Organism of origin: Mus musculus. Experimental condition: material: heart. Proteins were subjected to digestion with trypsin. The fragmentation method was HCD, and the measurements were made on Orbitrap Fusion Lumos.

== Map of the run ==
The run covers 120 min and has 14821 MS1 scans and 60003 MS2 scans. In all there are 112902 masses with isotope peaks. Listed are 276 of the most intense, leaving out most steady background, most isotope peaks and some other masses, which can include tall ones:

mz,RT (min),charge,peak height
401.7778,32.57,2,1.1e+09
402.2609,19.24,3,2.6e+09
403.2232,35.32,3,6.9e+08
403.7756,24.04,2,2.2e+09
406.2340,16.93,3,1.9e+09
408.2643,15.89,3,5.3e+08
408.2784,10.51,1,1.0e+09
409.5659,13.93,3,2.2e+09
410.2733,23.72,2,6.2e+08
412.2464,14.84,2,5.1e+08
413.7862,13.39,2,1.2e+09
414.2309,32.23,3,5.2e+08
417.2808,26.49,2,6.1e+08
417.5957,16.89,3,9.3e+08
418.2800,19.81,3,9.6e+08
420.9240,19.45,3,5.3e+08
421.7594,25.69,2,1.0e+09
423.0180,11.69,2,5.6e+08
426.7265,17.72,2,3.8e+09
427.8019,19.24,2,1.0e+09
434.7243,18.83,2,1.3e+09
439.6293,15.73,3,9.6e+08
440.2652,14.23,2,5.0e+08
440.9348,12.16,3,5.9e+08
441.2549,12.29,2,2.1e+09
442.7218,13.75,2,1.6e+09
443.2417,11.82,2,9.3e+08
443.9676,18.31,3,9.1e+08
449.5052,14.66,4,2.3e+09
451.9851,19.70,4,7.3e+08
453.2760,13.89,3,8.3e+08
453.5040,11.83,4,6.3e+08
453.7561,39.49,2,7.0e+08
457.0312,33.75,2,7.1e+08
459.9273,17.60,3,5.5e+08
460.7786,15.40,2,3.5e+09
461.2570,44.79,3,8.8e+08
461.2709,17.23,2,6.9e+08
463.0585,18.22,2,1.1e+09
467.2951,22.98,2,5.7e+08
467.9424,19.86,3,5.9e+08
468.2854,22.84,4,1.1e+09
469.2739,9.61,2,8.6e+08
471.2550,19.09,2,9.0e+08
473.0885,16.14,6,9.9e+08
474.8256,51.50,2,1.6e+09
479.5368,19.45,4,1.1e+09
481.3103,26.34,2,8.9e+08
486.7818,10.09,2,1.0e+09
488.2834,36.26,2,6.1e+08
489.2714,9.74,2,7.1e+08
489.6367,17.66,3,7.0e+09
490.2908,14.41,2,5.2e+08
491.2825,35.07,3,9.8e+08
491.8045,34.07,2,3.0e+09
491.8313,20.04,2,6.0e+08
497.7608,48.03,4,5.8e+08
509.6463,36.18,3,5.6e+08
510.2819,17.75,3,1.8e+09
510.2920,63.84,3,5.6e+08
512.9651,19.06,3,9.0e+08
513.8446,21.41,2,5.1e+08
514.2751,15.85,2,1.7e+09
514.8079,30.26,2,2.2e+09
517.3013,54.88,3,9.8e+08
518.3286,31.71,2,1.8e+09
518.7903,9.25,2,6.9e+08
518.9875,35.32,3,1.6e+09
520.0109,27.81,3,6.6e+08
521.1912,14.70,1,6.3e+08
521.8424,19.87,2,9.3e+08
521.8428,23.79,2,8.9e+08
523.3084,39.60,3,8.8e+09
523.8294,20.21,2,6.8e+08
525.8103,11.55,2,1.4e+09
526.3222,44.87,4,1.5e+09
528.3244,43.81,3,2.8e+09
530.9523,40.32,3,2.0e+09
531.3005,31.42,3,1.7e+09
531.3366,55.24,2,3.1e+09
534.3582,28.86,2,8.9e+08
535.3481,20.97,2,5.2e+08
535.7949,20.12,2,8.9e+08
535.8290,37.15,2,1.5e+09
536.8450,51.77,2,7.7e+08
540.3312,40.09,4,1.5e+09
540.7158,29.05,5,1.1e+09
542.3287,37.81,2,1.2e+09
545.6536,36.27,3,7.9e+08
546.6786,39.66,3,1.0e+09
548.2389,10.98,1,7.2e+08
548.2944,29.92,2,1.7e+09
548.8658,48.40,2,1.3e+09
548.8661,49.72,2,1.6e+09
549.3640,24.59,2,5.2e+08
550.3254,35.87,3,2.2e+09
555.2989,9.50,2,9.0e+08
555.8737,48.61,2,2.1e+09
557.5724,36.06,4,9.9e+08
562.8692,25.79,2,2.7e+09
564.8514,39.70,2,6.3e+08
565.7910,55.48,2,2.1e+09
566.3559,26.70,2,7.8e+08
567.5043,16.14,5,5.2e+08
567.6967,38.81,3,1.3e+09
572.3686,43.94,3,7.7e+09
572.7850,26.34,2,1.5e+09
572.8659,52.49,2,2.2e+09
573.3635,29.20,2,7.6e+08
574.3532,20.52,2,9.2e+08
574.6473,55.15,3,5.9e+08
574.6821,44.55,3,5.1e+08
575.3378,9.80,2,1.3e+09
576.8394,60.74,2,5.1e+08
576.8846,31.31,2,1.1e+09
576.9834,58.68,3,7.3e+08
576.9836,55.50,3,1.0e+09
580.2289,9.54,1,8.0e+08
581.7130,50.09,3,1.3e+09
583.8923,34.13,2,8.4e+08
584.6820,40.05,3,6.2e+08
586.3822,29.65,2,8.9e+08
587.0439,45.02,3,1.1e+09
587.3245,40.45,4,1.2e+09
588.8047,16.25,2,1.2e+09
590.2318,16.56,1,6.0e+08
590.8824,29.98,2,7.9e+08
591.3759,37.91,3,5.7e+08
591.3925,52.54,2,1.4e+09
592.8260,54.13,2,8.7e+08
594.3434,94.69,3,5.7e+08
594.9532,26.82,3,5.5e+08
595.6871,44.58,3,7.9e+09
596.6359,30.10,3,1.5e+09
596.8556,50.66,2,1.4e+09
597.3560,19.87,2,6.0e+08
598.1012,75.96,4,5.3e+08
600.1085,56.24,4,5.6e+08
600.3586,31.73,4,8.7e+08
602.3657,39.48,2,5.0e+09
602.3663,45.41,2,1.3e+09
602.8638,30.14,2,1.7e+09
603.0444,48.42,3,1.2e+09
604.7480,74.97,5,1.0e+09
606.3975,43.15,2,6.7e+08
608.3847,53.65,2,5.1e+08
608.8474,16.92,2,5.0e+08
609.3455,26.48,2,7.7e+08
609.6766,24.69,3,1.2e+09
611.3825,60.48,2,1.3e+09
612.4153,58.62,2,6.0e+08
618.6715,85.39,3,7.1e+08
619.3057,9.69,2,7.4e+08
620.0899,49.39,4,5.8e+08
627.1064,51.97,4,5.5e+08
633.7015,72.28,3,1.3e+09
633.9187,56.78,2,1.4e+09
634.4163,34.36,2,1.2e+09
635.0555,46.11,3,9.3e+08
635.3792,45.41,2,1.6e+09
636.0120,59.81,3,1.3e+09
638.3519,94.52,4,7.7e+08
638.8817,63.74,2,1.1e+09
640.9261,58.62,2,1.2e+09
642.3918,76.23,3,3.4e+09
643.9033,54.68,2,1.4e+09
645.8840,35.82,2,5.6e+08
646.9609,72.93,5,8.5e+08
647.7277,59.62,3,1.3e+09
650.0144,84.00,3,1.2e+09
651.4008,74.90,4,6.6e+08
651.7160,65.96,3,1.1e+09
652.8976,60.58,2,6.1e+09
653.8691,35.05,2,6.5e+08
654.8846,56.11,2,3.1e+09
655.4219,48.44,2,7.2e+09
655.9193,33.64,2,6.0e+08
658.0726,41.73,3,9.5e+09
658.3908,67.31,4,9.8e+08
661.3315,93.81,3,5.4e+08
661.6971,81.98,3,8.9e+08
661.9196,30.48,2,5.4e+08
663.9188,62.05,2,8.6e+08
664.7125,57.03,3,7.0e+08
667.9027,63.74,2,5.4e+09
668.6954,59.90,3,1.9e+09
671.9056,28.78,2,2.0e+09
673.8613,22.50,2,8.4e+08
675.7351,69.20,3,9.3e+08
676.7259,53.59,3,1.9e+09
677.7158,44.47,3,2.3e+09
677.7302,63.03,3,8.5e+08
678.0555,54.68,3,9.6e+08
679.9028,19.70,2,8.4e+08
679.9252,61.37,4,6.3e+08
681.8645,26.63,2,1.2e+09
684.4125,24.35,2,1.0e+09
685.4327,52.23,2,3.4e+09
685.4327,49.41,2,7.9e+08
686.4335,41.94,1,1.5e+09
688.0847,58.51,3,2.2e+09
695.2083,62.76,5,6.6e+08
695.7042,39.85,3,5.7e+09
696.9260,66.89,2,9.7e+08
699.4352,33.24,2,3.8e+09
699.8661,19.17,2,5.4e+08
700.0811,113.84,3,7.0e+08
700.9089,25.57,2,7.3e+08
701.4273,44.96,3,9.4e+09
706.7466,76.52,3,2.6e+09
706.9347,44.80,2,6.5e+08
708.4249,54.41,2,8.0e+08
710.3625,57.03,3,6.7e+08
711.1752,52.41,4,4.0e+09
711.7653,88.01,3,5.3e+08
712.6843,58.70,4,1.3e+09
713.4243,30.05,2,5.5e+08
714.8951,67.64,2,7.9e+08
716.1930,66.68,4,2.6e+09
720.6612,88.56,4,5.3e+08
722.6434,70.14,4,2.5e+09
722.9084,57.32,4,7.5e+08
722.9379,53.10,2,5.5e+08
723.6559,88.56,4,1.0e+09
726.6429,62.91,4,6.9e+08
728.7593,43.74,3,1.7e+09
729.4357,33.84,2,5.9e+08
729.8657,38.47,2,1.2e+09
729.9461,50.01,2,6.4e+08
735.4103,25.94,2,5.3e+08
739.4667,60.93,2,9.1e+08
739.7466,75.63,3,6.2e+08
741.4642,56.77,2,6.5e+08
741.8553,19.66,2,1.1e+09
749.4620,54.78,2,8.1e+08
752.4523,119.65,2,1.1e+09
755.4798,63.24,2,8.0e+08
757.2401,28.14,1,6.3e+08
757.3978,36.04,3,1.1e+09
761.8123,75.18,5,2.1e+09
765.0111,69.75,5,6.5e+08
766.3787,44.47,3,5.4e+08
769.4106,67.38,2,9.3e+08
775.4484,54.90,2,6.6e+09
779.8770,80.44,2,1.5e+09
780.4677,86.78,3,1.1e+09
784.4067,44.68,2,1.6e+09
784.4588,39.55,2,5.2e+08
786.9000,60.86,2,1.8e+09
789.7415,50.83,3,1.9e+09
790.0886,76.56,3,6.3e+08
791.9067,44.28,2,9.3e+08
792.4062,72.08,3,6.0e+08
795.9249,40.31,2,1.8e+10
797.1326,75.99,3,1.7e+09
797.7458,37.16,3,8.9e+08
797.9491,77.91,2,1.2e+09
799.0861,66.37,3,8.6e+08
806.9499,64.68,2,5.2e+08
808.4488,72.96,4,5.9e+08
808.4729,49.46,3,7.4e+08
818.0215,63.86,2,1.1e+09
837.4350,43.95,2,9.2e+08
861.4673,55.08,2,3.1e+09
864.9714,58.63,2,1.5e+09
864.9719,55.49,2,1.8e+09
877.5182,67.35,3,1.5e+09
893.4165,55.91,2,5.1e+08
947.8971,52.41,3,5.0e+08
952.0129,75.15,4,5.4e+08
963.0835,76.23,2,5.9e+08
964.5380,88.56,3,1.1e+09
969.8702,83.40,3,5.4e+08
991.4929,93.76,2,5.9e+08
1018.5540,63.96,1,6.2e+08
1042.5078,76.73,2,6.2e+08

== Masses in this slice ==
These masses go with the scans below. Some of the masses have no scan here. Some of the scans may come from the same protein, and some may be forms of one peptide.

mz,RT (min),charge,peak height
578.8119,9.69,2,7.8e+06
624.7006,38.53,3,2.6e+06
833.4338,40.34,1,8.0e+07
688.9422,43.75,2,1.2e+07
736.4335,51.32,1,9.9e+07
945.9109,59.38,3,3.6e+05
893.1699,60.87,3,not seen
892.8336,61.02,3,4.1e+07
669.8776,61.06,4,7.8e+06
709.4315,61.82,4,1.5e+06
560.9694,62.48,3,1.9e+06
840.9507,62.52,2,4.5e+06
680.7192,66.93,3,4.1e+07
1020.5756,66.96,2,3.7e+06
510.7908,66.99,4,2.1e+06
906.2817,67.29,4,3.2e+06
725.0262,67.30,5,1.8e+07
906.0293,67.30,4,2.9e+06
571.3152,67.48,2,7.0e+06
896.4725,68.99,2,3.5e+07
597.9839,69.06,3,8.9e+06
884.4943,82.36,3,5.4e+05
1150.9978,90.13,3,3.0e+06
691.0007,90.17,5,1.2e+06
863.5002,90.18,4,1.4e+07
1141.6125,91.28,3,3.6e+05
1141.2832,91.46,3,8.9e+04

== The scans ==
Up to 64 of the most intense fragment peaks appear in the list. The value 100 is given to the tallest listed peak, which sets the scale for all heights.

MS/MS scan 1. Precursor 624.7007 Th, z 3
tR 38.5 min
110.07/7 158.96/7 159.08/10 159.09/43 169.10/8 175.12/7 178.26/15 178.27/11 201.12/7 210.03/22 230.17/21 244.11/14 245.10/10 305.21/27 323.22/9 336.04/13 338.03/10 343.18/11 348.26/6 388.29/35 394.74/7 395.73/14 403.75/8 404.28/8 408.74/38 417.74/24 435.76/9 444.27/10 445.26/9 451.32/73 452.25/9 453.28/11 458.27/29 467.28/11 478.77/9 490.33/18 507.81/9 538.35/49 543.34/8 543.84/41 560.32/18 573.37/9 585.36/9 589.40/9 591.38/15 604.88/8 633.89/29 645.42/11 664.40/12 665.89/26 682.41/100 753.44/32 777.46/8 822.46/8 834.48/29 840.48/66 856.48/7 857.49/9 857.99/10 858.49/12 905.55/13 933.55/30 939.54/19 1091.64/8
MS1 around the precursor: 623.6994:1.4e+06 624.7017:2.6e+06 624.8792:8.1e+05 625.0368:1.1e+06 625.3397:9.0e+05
What it could be:
* K(tmtpro)GTWGVVSAGSSK(tmtpro) [high]
* (tmtpro)-KGTWGVVSAGSSK(tmtpro) [very low]
Source protein: Titin (Ttn, A2ASS6)
Annotation for the leading candidate:
159.08: internal GT
159.09: W immonium
244.11: internal WG
305.21: whole tag
343.18: internal WGV
408.74: b5-H2O 2+
417.74: b5 2+
451.32: y1
458.27: b6-H2O 2+
467.28: b6 2+
490.33: b2
507.81: b7-H2O 2+
538.35: y2
573.37: b3-H2O
591.38: b3
664.40: y4-H2O
682.41: y4
753.44: y5
777.46: b4
822.46: y6-H2O
834.48: b5
840.48: y6
905.55: a6
933.55: b6
939.54: y7

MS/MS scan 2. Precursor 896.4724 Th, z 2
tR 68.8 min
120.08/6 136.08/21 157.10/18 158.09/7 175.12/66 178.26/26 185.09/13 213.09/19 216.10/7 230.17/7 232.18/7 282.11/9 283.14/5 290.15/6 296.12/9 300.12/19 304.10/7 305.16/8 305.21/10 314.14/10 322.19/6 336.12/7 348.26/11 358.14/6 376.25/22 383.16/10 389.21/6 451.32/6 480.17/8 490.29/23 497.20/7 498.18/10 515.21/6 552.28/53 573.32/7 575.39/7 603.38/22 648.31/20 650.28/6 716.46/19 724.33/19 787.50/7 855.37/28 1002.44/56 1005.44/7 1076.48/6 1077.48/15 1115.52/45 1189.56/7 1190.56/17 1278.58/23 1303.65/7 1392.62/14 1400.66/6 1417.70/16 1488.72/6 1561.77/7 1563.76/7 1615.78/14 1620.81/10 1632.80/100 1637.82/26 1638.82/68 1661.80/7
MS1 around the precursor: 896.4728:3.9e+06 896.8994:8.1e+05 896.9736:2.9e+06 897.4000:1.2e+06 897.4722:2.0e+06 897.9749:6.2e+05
What it could be:
* (tmtpro)-ANLLANNEYYFR [very high]
Source protein: Titin (Ttn, A2ASS6)
Annotation:
120.08: F immonium
136.08: Y immonium
158.09: y1-NH3
175.12: y1
305.16: y2-NH3
305.21: whole tag
322.19: y2
348.26: a1
358.14: internal NNE
376.25: b1
490.29: b2
575.39: a3
603.38: b3
648.31: y4
716.46: b4
787.50: b5
1005.44: y7
1076.48: y8
1189.56: y9

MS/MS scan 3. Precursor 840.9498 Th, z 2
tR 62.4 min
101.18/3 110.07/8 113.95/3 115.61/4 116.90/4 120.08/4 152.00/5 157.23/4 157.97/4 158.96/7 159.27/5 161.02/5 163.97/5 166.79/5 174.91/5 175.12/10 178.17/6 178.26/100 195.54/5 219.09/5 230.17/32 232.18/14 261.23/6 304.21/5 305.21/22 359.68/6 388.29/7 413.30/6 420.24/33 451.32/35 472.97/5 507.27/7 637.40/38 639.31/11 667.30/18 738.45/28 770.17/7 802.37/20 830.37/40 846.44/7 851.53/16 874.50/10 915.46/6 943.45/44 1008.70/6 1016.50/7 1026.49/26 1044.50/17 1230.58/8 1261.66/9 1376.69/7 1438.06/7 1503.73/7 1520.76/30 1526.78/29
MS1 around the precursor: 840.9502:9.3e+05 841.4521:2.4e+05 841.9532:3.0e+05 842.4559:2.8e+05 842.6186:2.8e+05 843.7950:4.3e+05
What it could be:
* (tmtpro)-DSC(cam)YLTWK(tmtpro) [very high]
Source protein: Titin (Ttn, A2ASS6)
Annotation:
305.21: whole tag
420.24: b1
451.32: y1
507.27: b2
637.40: y2
639.31: a3
667.30: b3
738.45: y3
802.37: a4
830.37: b4
851.53: y4
915.46: a5
943.45: b5
1016.50: a6
1026.49: b6-H2O
1044.50: b6
1230.58: b7
1261.66: y7

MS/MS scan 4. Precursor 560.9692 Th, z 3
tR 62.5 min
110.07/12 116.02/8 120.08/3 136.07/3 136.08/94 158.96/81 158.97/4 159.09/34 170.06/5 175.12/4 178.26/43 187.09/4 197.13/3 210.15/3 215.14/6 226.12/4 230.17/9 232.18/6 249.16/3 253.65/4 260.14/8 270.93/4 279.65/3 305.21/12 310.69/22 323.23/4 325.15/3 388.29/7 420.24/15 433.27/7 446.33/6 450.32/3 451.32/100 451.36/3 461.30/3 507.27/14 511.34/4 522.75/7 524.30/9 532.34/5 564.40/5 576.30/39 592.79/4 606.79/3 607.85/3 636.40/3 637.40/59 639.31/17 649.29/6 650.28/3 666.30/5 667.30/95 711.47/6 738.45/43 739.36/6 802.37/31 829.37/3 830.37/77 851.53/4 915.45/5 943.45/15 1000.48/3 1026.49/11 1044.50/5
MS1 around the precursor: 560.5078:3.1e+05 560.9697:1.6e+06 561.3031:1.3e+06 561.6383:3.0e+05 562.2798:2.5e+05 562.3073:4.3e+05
Same neutral mass as scan 3, in a different charge state and at about the same time. Recurring here: that scan's b3, b4, b5, b6, y1, y2, y3 and y4.
What it could be:
* (tmtpro)-DSC(cam)YLTWK(tmtpro) [very high]
Source protein: Titin (Ttn, A2ASS6)
Annotation:
136.08: Y immonium
159.09: W immonium
197.13: internal LT-H2O
215.14: internal LT
305.21: whole tag
310.69: y2-NH3 2+
420.24: b1
451.32: y1
507.27: b2
637.40: y2
639.31: a3
649.29: b3-H2O
667.30: b3
738.45: y3
802.37: a4
830.37: b4
851.53: y4
915.45: a5
943.45: b5
1026.49: b6-H2O
1044.50: b6

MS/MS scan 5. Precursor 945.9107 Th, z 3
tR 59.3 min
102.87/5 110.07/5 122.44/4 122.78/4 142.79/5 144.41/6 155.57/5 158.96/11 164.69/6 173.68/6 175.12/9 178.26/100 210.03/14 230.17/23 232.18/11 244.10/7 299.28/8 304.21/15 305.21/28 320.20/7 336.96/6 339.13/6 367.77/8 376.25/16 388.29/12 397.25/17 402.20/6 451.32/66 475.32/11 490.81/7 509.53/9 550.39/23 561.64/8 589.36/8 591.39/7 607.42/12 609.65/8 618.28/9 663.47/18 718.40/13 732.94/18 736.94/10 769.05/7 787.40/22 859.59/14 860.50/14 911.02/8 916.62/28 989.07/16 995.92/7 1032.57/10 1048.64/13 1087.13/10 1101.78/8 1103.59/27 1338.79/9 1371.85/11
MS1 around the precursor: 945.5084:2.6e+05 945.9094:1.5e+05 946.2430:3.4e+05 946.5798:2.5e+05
What it could be:
* (tmtpro)-AVNEAGVSK(tmtpro)PSATVGPVIVK(tmtpro) [very high]
Source protein: Titin (Ttn, A2ASS6)
Annotation:
305.21: whole tag
376.25: b1
451.32: y1
475.32: b2
550.39: y2
589.36: b3
663.47: y3
718.40: b4
732.94: b9 2+
859.59: y5
860.50: b12 2+
911.02: b13 2+
916.62: y6
989.07: b15 2+
1032.57: b8
1087.13: b17 2+
1371.85: y11

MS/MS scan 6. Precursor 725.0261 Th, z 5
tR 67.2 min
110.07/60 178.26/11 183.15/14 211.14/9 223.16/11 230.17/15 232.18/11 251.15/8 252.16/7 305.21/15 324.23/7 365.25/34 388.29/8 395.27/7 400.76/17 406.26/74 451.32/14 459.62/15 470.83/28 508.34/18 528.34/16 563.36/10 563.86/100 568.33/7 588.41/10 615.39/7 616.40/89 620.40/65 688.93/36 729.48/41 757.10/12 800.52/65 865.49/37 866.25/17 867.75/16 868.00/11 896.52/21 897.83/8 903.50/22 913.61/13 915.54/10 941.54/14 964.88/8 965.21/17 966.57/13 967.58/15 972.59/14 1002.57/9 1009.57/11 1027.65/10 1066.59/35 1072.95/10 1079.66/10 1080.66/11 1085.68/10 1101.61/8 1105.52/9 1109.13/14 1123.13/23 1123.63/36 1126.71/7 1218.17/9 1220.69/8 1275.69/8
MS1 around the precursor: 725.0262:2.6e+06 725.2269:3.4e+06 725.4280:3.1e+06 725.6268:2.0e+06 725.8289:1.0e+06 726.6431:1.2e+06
What it could be:
* (tmtpro)-TPILAINPIDRPGEPENLHIADK(tmtpro)GK(tmtpro) [very high]
Source protein: Titin (Ttn, A2ASS6)
Annotation:
110.07: H immonium
183.15: internal PI-CO
211.14: internal PI
223.16: internal LH-CO
251.15: internal LH
305.21: whole tag
324.23: internal PIL
395.27: internal PILA
406.26: b1
451.32: y1
459.62: y7 3+
470.83: y3 2+
508.34: y2
528.34: y4 2+
563.86: y5 2+
588.41: a3
616.40: b3
620.40: y6 2+
688.93: y7 2+
729.48: b4
757.10: y15 3+
800.52: b5
865.49: y18 3+
896.52: b14 2+
903.50: y19 3+
913.61: b6
915.54: y11 2+
964.88: y21 3+
965.21: y21 3+ M+1
1002.57: y22 3+
1009.57: b16 2+
1027.65: b7
1066.59: b17 2+
1123.13: b18 2+
1123.63: b18 2+ M+1
1126.71: y5

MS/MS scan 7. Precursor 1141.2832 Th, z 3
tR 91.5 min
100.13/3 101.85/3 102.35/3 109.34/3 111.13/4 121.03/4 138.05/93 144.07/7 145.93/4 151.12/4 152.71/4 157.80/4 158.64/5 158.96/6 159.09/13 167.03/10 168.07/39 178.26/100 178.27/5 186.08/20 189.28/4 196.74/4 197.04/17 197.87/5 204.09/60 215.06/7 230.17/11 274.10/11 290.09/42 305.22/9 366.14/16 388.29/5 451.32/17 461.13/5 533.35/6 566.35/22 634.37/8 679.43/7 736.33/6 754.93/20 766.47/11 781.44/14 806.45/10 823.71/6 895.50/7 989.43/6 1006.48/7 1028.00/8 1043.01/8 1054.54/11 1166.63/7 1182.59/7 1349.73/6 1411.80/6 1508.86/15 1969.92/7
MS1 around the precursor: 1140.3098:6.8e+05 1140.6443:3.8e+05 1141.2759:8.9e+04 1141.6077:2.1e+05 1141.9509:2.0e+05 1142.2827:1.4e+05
What it could be:
* (tmtpro)-FESISADQMTLSWLPPK(tmtpro)DDGGSK(tmtpro) [high]
Source protein: Titin (Ttn, A2ASS6)
Annotation:
159.09: W immonium
305.22: whole tag
451.32: y1
754.93: y9 2+
781.44: b4
895.50: y11-H2O 2+
1054.54: b7
1182.59: b8
1411.80: y8
1508.86: y9

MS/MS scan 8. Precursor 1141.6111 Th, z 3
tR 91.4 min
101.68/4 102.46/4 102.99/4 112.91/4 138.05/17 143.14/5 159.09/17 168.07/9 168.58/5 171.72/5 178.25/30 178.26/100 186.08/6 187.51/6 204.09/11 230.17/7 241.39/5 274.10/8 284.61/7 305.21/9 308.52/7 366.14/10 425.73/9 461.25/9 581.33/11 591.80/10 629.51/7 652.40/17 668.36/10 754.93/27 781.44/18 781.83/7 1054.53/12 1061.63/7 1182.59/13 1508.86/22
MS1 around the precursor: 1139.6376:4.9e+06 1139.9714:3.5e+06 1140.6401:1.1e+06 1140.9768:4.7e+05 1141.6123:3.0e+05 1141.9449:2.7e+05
What it could be:
* (tmtpro)-FESISADQMTLSWLPPK(tmtpro)DDGGSK(tmtpro) at M+1 [high]
Source protein: Titin (Ttn, A2ASS6)
Annotation:
159.09: W immonium
274.10: internal SAD
305.21: whole tag
581.33: b2
652.40: y4
668.36: b3
754.93: y9 2+
781.44: b4
1054.53: b7
1182.59: b8
1508.86: y9

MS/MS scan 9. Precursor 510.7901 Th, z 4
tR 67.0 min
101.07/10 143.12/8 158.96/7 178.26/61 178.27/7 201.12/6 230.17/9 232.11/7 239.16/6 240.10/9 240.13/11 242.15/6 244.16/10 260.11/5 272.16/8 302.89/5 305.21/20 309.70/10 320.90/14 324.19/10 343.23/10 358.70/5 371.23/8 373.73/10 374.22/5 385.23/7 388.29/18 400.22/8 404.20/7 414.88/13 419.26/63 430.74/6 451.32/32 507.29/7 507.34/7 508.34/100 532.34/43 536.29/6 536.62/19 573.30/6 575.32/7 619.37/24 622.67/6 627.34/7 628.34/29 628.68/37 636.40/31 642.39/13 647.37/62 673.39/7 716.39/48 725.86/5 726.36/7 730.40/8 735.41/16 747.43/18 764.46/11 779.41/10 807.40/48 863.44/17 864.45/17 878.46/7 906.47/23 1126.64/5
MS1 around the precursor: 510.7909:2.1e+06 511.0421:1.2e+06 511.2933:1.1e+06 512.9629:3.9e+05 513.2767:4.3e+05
What it could be:
* (tmtpro)-NLDC(cam)VVTGLQQGK(tmtpro) [very high]
Source protein: Titin (Ttn, A2ASS6)
Annotation:
101.07: Q immonium
201.12: internal VT
232.11: internal C(cam)V-CO
242.15: internal LQ
260.11: internal C(cam)V
272.16: internal TGL
305.21: whole tag
371.23: internal VTGL
374.22: y4-NH3 2+
400.22: internal TGLQ
419.26: b1
451.32: y1
508.34: y2
532.34: b2
619.37: a3
636.40: y3
647.37: b3
747.43: y4-NH3
764.46: y4
779.41: a4
807.40: b4
906.47: b5

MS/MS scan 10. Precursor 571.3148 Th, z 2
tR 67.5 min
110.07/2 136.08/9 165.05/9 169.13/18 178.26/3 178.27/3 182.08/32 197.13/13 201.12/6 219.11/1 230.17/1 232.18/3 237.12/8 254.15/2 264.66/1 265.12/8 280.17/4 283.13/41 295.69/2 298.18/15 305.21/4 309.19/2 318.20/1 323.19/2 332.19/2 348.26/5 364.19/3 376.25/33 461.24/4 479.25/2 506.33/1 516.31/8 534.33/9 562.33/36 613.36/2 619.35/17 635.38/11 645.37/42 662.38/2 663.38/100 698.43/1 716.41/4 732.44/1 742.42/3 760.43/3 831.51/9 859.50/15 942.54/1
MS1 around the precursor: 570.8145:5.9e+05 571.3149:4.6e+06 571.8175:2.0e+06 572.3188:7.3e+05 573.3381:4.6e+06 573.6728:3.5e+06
What it could be:
* (tmtpro)-AWTPVTY [very high]
Source protein: Titin (Ttn, A2ASS6)
Annotation:
136.08: Y immonium
169.13: internal PV-CO
182.08: y1
197.13: internal PV
201.12: internal VT
265.12: y2-H2O
280.17: internal TPV-H2O
283.13: y2
298.18: internal TPV
305.21: whole tag
348.26: a1
364.19: y3-H2O
376.25: b1
461.24: y4-H2O
479.25: y4
534.33: a2
562.33: b2
635.38: a3
645.37: b3-H2O
663.38: b3
732.44: a4
742.42: b4-H2O
760.43: b4
831.51: a5
859.50: b5
942.54: b6-H2O

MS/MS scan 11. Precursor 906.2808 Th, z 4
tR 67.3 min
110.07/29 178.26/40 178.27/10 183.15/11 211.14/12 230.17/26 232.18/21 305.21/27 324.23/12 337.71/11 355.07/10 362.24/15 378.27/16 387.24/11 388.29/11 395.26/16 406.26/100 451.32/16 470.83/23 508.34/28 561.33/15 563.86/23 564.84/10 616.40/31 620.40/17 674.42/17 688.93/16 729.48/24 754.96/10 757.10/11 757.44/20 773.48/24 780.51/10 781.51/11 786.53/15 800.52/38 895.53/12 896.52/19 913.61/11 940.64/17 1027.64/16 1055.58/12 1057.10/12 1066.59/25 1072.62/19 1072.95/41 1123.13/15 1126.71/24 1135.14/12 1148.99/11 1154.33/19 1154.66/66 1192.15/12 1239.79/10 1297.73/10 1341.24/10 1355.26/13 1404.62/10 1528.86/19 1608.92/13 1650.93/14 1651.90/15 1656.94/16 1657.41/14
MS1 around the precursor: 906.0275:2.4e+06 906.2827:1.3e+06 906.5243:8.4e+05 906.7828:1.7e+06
What it could be:
* (tmtpro)-TPILAINPIDRPGEPENLHIADK(tmtpro)GK(tmtpro) at M+1 [very high]
Source protein: Titin (Ttn, A2ASS6)
Annotation:
110.07: H immonium
183.15: internal PI-CO
211.14: internal PI
305.21: whole tag
324.23: internal PIL
378.27: a1
395.26: internal PILA
406.26: b1
451.32: y1
470.83: y3 2+
508.34: y2
563.86: y5 2+
616.40: b3
620.40: y6 2+
688.93: y7 2+
729.48: b4
754.96: b11 2+
757.10: y15 3+
757.44: y15 3+ M+1
800.52: b5
896.52: b14 2+
913.61: b6
940.64: y3
1027.64: b7
1057.10: y14 2+
1066.59: b17 2+
1072.62: y24 3+
1072.95: y24 3+ M+1
1123.13: b18 2+
1126.71: y5
1135.14: y15 2+
1239.79: y6
1297.73: y18 2+
1341.24: b22 2+

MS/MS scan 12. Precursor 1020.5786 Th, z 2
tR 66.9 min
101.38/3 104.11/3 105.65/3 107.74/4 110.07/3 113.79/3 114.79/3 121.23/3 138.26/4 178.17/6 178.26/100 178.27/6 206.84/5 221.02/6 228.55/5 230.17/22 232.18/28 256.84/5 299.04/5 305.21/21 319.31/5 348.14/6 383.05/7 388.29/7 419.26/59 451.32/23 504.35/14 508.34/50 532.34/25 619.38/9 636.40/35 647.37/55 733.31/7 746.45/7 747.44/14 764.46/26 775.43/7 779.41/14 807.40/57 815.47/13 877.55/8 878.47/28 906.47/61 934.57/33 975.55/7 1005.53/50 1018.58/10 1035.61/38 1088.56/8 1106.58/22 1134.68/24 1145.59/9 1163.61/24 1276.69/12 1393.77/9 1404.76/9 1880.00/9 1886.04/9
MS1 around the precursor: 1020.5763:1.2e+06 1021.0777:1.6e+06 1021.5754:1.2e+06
Same neutral mass as scan 9, in a different charge state and at about the same time. Shared peaks include that scan's b2, b3, b4, b5, y1, y2, y3 and y4.
What it could be:
* (tmtpro)-NLDC(cam)VVTGLQQGK(tmtpro) [very high]
Source protein: Titin (Ttn, A2ASS6)
Annotation:
305.21: whole tag
419.26: b1
451.32: y1
504.35: a2
508.34: y2
532.34: b2
619.38: a3
636.40: y3
647.37: b3
747.44: y4-NH3
764.46: y4
779.41: a4
807.40: b4
877.55: y5
878.47: a5
906.47: b5
934.57: y6
1005.53: b6
1018.58: y7-NH3
1035.61: y7
1088.56: b7-H2O
1106.58: b7
1134.68: y8
1145.59: b8-H2O
1163.61: b8
1276.69: b9
1393.77: y10
1404.76: b10

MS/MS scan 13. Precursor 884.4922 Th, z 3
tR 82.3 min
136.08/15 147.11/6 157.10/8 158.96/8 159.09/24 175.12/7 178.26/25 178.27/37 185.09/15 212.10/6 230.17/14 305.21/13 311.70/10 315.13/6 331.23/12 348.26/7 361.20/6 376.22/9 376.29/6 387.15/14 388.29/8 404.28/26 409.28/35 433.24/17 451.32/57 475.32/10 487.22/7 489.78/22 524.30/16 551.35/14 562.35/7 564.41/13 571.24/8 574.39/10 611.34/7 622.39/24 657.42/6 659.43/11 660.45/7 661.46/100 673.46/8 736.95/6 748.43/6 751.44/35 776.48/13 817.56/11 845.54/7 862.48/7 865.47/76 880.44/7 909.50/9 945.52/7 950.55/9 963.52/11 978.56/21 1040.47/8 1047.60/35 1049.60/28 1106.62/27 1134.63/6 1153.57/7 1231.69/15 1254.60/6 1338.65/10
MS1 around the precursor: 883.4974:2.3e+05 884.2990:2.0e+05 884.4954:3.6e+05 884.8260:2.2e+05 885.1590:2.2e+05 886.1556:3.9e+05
What it could be:
* (tmtpro)-VFAENLAGLSNPSPSSDPIK(tmtpro) [very high]
Source protein: Titin (Ttn, A2ASS6)
Annotation:
157.10: internal PS-CO
185.09: internal PS
212.10: internal NP
305.21: whole tag
315.13: internal AEN
331.23: y3 2+
376.29: a1
387.15: internal PSSD
404.28: b1
451.32: y1
524.30: y7 2+
551.35: b2
564.41: y2
571.24: internal PSPSSD
622.39: b3
661.46: y3
751.44: b4
776.48: y4
865.47: b5
950.55: y6
978.56: b6
1047.60: y7
1049.60: b7
1106.62: b8
1134.63: y8
1231.69: y9

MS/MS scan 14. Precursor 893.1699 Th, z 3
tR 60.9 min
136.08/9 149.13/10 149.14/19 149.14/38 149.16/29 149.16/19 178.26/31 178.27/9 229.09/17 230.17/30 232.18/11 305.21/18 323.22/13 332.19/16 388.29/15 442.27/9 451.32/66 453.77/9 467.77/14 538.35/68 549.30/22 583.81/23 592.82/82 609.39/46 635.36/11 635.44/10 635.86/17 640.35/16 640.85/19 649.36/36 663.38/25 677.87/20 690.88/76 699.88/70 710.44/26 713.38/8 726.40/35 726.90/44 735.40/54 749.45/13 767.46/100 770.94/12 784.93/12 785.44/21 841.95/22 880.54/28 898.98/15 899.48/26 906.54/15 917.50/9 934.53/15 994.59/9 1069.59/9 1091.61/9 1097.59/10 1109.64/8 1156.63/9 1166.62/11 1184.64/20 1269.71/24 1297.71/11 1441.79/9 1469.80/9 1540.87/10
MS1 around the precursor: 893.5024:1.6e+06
What it could be:
* (tmtpro)-RSDTGLYSITAVNNLGTASK(tmtpro) at M+1 [very high]
Source protein: Titin (Ttn, A2ASS6)
Annotation:
136.08: Y immonium
229.09: internal NN
305.21: whole tag
332.19: b3 2+
451.32: y1
467.77: b6 2+
538.35: y2
549.30: b7 2+
583.81: b8-H2O 2+
592.82: b8 2+
609.39: y3
640.35: b9-H2O 2+
640.85: b9-H2O 2+ M+1
649.36: b9 2+
663.38: b3
690.88: b10-H2O 2+
699.88: b10 2+
710.44: y4
726.40: b11-H2O 2+
726.90: b11-H2O 2+ M+1
735.40: b11 2+
749.45: y5-H2O
767.46: y5
784.93: b12 2+
785.44: b12 2+ M+1
841.95: b13 2+
880.54: y6
898.98: b14 2+
899.48: b14 2+ M+1
906.54: a6
917.50: b6-NH3
934.53: b6
994.59: y7
1069.59: a7
1091.61: y8-NH3
1097.59: b7
1156.63: a8
1166.62: b8-H2O
1184.64: b8
1269.71: a9
1297.71: b9
1441.79: a11
1469.80: b11

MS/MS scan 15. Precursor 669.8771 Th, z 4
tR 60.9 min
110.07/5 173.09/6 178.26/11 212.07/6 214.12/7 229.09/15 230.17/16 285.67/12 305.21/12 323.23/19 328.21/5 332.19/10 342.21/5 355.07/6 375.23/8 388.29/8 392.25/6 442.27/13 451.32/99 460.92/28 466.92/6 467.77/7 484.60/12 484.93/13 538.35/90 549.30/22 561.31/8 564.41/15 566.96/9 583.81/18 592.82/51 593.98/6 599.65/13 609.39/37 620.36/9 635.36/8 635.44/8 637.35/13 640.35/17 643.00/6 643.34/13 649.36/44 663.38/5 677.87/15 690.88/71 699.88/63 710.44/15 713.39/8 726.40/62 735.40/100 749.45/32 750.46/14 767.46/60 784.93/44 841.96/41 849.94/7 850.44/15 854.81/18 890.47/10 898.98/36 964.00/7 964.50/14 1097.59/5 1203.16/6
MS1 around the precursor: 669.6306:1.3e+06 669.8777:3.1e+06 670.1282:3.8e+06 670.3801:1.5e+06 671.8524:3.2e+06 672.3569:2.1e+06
What it could be:
* (tmtpro)-RSDTGLYSITAVNNLGTASK(tmtpro) [very high]
Source protein: Titin (Ttn, A2ASS6)
Annotation:
173.09: internal TA
214.12: internal VN
229.09: internal NN
305.21: whole tag
332.19: b3 2+
375.23: y5-H2O 2+
451.32: y1
467.77: b6 2+
538.35: y2
549.30: b7 2+
583.81: b8-H2O 2+
592.82: b8 2+
609.39: y3
640.35: b9-H2O 2+
649.36: b9 2+
663.38: b3
690.88: b10-H2O 2+
699.88: b10 2+
710.44: y4
726.40: b11-H2O 2+
735.40: b11 2+
749.45: y5-H2O
767.46: y5
784.93: b12 2+
841.96: b13 2+
890.47: b14-NH3 2+
898.98: b14 2+
1097.59: b7

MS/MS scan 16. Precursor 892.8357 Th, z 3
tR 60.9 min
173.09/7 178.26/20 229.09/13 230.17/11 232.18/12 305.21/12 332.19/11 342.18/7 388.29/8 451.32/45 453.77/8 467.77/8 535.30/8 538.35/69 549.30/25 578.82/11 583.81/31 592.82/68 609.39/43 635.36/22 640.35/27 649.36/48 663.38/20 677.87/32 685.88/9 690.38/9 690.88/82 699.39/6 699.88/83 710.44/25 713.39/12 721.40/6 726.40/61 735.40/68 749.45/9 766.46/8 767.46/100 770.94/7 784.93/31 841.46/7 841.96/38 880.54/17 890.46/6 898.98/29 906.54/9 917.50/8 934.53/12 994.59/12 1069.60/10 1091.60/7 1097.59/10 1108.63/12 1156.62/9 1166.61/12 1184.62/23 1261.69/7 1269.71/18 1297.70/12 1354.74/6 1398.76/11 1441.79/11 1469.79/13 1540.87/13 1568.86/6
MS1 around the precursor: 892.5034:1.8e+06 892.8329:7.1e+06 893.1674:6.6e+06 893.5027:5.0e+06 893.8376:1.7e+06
The same neutral mass as scan 15, in a different charge state and at about the same time. Shared peaks include that scan's b12 2+, b13 2+, b14 2+, y1, y2, y3, y4 and y5.
What it could be:
* (tmtpro)-RSDTGLYSITAVNNLGTASK(tmtpro) [very high]
Source protein: Titin (Ttn, A2ASS6)
Annotation:
173.09: internal TA
229.09: internal NN
305.21: whole tag
332.19: b3 2+
342.18: internal NNL
451.32: y1
467.77: b6 2+
538.35: y2
549.30: b7 2+
583.81: b8-H2O 2+
592.82: b8 2+
609.39: y3
640.35: b9-H2O 2+
649.36: b9 2+
663.38: b3
690.88: b10-H2O 2+
699.88: b10 2+
710.44: y4
726.40: b11-H2O 2+
735.40: b11 2+
749.45: y5-H2O
767.46: y5
784.93: b12 2+
841.96: b13 2+
880.54: y6
890.46: b14-NH3 2+
898.98: b14 2+
906.54: a6
917.50: b6-NH3
934.53: b6
994.59: y7
1069.60: a7
1091.60: y8-NH3
1097.59: b7
1108.63: y8
1156.62: a8
1166.61: b8-H2O
1184.62: b8
1269.71: a9
1297.70: b9
1398.76: b10
1441.79: a11
1469.79: b11
1540.87: a12
1568.86: b12

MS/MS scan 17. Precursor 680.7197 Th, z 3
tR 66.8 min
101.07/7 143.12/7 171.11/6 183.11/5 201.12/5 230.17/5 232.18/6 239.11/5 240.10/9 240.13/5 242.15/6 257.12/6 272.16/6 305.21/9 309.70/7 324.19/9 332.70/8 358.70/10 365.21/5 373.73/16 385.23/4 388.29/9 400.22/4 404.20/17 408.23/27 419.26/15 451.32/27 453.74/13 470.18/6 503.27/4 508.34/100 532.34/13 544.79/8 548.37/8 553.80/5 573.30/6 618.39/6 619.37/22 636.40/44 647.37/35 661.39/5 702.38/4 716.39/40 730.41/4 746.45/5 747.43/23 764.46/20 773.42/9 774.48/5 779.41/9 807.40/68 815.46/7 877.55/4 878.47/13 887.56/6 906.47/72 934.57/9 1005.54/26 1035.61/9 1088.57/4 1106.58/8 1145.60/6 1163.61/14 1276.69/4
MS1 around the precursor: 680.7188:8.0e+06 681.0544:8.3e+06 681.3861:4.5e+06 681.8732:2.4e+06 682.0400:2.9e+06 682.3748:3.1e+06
Same neutral mass as scan 12, in a different charge state and at about the same time. Shared peaks include that scan's b9, y1, y2, y3, y4, y5, y6 and y7.
What it could be:
* (tmtpro)-NLDC(cam)VVTGLQQGK(tmtpro) [very high]
Source protein: Titin (Ttn, A2ASS6)
Annotation:
101.07: Q immonium
143.12: internal GL-CO
171.11: internal GL
183.11: internal VT-H2O
201.12: internal VT
242.15: internal LQ
257.12: internal QQ
272.16: internal TGL
305.21: whole tag
400.22: internal TGLQ
419.26: b1
451.32: y1
508.34: y2
532.34: b2
618.39: y3-H2O
619.37: a3
636.40: y3
647.37: b3
746.45: y4-H2O
747.43: y4-NH3
764.46: y4
779.41: a4
807.40: b4
877.55: y5
878.47: a5
906.47: b5
934.57: y6
1005.54: b6
1035.61: y7
1088.57: b7-H2O
1106.58: b7
1145.60: b8-H2O
1163.61: b8
1276.69: b9

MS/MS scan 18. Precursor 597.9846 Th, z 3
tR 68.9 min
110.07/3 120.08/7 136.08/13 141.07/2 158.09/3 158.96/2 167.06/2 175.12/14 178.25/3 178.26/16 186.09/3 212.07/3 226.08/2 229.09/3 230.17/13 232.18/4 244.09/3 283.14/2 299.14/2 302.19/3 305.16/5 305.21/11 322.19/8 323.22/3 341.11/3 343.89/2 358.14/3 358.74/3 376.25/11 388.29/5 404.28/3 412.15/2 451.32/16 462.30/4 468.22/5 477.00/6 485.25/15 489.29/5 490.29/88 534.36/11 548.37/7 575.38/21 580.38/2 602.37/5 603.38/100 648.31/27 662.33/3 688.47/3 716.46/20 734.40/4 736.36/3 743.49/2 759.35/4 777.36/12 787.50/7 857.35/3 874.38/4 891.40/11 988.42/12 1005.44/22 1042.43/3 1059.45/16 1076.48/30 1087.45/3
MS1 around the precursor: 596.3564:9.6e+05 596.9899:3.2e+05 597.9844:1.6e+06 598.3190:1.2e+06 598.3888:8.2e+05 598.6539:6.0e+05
The same neutral mass as scan 2, at another charge and at about the same time. Shared peaks include scan 2's b3, b4, b5, y1, y2, y4, y7 and y8.
What it could be:
* (tmtpro)-ANLLANNEYYFR [very high]
Source protein: Titin (Ttn, A2ASS6)
Annotation:
120.08: F immonium
136.08: Y immonium
158.09: y1-NH3
175.12: y1
186.09: internal AN
226.08: internal NE-H2O
229.09: internal NN
244.09: internal NE
305.16: y2-NH3
305.21: whole tag
322.19: y2
358.14: internal NNE
376.25: b1
462.30: a2
468.22: y3-NH3
485.25: y3
490.29: b2
575.38: a3
603.38: b3
648.31: y4
688.47: a4
716.46: b4
759.35: y5-H2O
777.36: y5
787.50: b5
874.38: y6-NH3
891.40: y6
988.42: y7-NH3
1005.44: y7
1059.45: y8-NH3
1076.48: y8

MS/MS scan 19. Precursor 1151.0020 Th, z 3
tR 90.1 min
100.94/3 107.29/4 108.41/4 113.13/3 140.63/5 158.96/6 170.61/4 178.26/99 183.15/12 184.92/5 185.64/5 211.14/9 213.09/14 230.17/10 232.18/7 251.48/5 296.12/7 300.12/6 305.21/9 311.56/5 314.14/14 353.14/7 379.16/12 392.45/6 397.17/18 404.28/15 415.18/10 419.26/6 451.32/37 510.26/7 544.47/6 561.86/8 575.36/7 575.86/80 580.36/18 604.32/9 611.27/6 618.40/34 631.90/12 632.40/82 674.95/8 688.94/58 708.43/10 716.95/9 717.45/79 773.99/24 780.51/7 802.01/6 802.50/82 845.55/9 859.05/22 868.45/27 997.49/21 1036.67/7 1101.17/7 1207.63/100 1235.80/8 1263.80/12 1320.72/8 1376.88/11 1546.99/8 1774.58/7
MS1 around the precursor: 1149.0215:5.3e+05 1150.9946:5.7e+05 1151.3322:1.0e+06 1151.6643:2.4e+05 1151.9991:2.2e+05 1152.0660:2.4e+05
What it could be:
* (tmtpro)-VK(tmtpro)AENIIGLGLPDTTIPIEC(cam)QEK(tmtpro) [very high]
Source protein: Titin (Ttn, A2ASS6)
Annotation:
183.15: internal LP-CO
211.14: internal LP
213.09: internal PD
296.12: internal PDT-H2O
305.21: whole tag
314.14: internal PDT
404.28: b1
415.18: internal PDTT
451.32: y1
575.86: b5 2+
580.36: y2
604.32: y7 2+
632.40: b6 2+
688.94: b7 2+
708.43: y3
717.45: b8 2+
773.99: b9 2+
802.50: b10 2+
859.05: b11 2+
868.45: y4
997.49: y5
1036.67: b4
1207.63: y7
1235.80: a6
1263.80: b6
1320.72: y8
1376.88: b7
1546.99: b9

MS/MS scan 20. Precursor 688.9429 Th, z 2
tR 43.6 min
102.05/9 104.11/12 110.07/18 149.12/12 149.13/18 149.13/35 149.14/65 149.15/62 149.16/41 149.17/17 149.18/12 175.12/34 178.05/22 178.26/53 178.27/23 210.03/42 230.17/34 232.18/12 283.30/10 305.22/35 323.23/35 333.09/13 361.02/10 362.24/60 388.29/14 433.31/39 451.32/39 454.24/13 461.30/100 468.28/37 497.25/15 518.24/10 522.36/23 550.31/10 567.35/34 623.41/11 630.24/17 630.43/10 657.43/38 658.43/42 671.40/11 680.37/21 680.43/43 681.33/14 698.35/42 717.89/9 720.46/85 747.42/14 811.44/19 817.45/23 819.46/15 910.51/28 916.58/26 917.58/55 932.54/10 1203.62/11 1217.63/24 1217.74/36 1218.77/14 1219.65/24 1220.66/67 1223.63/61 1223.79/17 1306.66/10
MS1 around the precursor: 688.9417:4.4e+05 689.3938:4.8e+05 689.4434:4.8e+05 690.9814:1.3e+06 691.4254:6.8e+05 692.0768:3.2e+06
What it could be:
* (tmtpro)-GVPVPTAK(tmtpro) [very high]
Source protein: Titin (Ttn, A2ASS6)
Annotation:
305.22: whole tag
362.24: b1
433.31: a2
451.32: y1
461.30: b2
522.36: y2
623.41: y3
657.43: b4
680.43: precursor-NH3 2+
720.46: y4
916.58: y6

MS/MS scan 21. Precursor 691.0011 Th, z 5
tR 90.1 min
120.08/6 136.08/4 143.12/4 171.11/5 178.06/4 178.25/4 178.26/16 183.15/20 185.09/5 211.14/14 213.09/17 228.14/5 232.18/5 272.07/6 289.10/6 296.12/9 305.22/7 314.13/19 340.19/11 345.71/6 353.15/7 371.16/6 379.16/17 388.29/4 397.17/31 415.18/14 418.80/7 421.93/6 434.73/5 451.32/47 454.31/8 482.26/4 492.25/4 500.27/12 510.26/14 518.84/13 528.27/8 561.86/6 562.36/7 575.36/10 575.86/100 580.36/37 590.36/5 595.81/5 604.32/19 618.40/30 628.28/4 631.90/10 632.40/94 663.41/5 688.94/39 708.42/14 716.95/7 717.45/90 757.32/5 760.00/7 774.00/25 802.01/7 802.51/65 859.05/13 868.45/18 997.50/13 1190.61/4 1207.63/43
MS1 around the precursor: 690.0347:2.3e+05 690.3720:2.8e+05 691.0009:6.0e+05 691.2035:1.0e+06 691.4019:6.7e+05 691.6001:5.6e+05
Same neutral mass as scan 19, in a different charge state and at about the same time. Shared peaks include that scan's b11 2+, y1, y2, y3, y4, y5, y7 and y7 2+.
What it could be:
* (tmtpro)-VK(tmtpro)AENIIGLGLPDTTIPIEC(cam)QEK(tmtpro) [very high]
Source protein: Titin (Ttn, A2ASS6)
Annotation:
143.12: internal IG-CO
171.11: internal IG
183.15: internal LP-CO
185.09: internal PD-CO
211.14: internal LP
213.09: internal PD
228.14: internal NI
289.10: internal C(cam)Q
296.12: internal PDT-H2O
305.22: whole tag
314.13: internal PDT
340.19: internal PIE
345.71: y3-H2O 2+
415.18: internal PDTT
418.80: b2 2+
434.73: y4 2+
451.32: y1
454.31: b3 2+
518.84: b4 2+
528.27: internal PDTTI
562.36: y2-H2O
575.86: b5 2+
580.36: y2
595.81: y7-NH3 2+
604.32: y7 2+
628.28: internal PIEC(cam)Q
632.40: b6 2+
688.94: b7 2+
708.42: y3
717.45: b8 2+
757.32: internal PIEC(cam)QE
774.00: b9 2+
802.51: b10 2+
859.05: b11 2+
868.45: y4
997.50: y5
1190.61: y7-NH3
1207.63: y7

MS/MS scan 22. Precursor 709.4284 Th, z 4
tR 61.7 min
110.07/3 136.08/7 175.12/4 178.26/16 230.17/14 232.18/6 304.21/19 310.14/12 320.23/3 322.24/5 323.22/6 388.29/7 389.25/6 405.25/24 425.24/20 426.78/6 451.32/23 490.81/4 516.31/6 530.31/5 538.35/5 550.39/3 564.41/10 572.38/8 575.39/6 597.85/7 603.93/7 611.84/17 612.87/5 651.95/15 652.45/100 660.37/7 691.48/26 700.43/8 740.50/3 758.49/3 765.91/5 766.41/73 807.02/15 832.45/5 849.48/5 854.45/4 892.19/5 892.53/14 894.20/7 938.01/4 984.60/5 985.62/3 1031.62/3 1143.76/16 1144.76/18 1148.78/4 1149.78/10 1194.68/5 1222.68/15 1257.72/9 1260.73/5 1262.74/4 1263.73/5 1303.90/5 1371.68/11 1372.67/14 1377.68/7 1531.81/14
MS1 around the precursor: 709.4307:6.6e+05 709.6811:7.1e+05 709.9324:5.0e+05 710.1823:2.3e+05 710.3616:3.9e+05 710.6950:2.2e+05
What it could be:
* (tmtpro)-TTARDPIYPPDPPIK(tmtpro)LK(tmtpro) [very high]
Source protein: Titin (Ttn, A2ASS6)
Annotation:
136.08: Y immonium
310.14: internal PPD
425.24: b5 2+
451.32: y1
530.31: b7 2+
538.35: y9 3+
564.41: y2
603.93: y5 2+
611.84: b8 2+
652.45: y6 2+
660.37: b9 2+
740.50: internal PPIK(tmtpro)
758.49: y8 2+
766.41: b11 2+
807.02: y9 2+
832.45: b5-NH3
849.48: b5
854.45: b13-H2O 2+
1194.68: a8
1222.68: b8
1303.90: y6
1531.81: b11

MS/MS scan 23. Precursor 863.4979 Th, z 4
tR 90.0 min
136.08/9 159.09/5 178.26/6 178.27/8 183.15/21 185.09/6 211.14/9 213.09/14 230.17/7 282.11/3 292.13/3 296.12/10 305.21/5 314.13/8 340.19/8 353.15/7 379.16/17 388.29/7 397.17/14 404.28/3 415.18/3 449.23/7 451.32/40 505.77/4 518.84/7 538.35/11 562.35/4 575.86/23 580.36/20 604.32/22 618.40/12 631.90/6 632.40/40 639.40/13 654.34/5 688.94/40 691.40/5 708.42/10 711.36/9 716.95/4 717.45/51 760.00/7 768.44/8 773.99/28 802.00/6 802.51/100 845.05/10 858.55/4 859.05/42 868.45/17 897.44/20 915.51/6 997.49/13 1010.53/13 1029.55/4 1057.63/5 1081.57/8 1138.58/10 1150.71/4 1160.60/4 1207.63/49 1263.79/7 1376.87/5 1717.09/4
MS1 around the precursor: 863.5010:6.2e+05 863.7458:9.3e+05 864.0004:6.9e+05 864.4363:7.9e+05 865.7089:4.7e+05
Same neutral mass as scan 21, at another charge and at about the same time. Shared peaks include scan 21's b11 2+, y1, y2, y3, y4, y5, y7 and y7 2+.
What it could be:
* (tmtpro)-VK(tmtpro)AENIIGLGLPDTTIPIEC(cam)QEK(tmtpro) [very high]
Source protein: Titin (Ttn, A2ASS6)
Annotation:
183.15: internal LP-CO
185.09: internal PD-CO
211.14: internal LP
213.09: internal PD
296.12: internal PDT-H2O
305.21: whole tag
314.13: internal PDT
340.19: internal PIE
404.28: b1
415.18: internal PDTT
451.32: y1
518.84: b4 2+
562.35: y2-H2O
575.86: b5 2+
580.36: y2
604.32: y7 2+
632.40: b6 2+
688.94: b7 2+
691.40: y3-NH3
708.42: y3
717.45: b8 2+
773.99: b9 2+
802.51: b10 2+
859.05: b11 2+
868.45: y4
997.49: y5
1057.63: b15-NH3 2+
1150.71: b5
1207.63: y7
1263.79: b6
1376.87: b7
1717.09: b11

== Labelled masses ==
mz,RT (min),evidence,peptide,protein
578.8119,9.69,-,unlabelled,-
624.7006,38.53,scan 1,K(tmtpro)GTWGVVSAGSSK(tmtpro) (site uncertain),Ttn
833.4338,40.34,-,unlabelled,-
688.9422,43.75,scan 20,(tmtpro)-GVPVPTAK(tmtpro),Ttn
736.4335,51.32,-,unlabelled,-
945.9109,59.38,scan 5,(tmtpro)-AVNEAGVSK(tmtpro)PSATVGPVIVK(tmtpro),Ttn
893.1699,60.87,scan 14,(tmtpro)-RSDTGLYSITAVNNLGTASK(tmtpro) at M+1,Ttn
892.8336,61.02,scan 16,(tmtpro)-RSDTGLYSITAVNNLGTASK(tmtpro),Ttn
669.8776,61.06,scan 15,(tmtpro)-RSDTGLYSITAVNNLGTASK(tmtpro),Ttn
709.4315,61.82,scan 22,(tmtpro)-TTARDPIYPPDPPIK(tmtpro)LK(tmtpro),Ttn
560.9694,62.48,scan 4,(tmtpro)-DSC(cam)YLTWK(tmtpro),Ttn
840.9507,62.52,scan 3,(tmtpro)-DSC(cam)YLTWK(tmtpro),Ttn
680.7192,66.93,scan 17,(tmtpro)-NLDC(cam)VVTGLQQGK(tmtpro),Ttn
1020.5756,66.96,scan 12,(tmtpro)-NLDC(cam)VVTGLQQGK(tmtpro),Ttn
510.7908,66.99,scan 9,(tmtpro)-NLDC(cam)VVTGLQQGK(tmtpro),Ttn
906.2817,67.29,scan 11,(tmtpro)-TPILAINPIDRPGEPENLHIADK(tmtpro)GK(tmtpro) at M+1,Ttn
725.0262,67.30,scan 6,(tmtpro)-TPILAINPIDRPGEPENLHIADK(tmtpro)GK(tmtpro),Ttn
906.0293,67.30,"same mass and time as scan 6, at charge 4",(tmtpro)-TPILAINPIDRPGEPENLHIADK(tmtpro)GK(tmtpro),Ttn
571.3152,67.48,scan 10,(tmtpro)-AWTPVTY,Ttn
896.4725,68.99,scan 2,(tmtpro)-ANLLANNEYYFR,Ttn
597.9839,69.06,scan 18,(tmtpro)-ANLLANNEYYFR,Ttn
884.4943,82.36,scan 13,(tmtpro)-VFAENLAGLSNPSPSSDPIK(tmtpro),Ttn
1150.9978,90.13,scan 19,(tmtpro)-VK(tmtpro)AENIIGLGLPDTTIPIEC(cam)QEK(tmtpro),Ttn
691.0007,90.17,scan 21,(tmtpro)-VK(tmtpro)AENIIGLGLPDTTIPIEC(cam)QEK(tmtpro),Ttn
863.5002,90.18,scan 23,(tmtpro)-VK(tmtpro)AENIIGLGLPDTTIPIEC(cam)QEK(tmtpro),Ttn
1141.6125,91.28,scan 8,(tmtpro)-FESISADQMTLSWLPPK(tmtpro)DDGGSK(tmtpro) at M+1,Ttn
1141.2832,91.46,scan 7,(tmtpro)-FESISADQMTLSWLPPK(tmtpro)DDGGSK(tmtpro),Ttn

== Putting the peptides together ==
- Scans 1, 2, 3, 4, 5, 6, 7, 8, 9, 10, 11, 12, 13, 14, 15, 16, 17, 18, 19, 20, 21, 22 and 23: 13 peptides of Titin (Ttn, A2ASS6). These scans cover residues 17792-17808, 17882-17901, 17977-17996, 18015-18037, 18451-18457, 19113-19120, 19253-19265, 19271-19293, 19325-19332, 19437-19449, 19566-19585, 19851-19862 and 19879-19903 of its 35213 residues.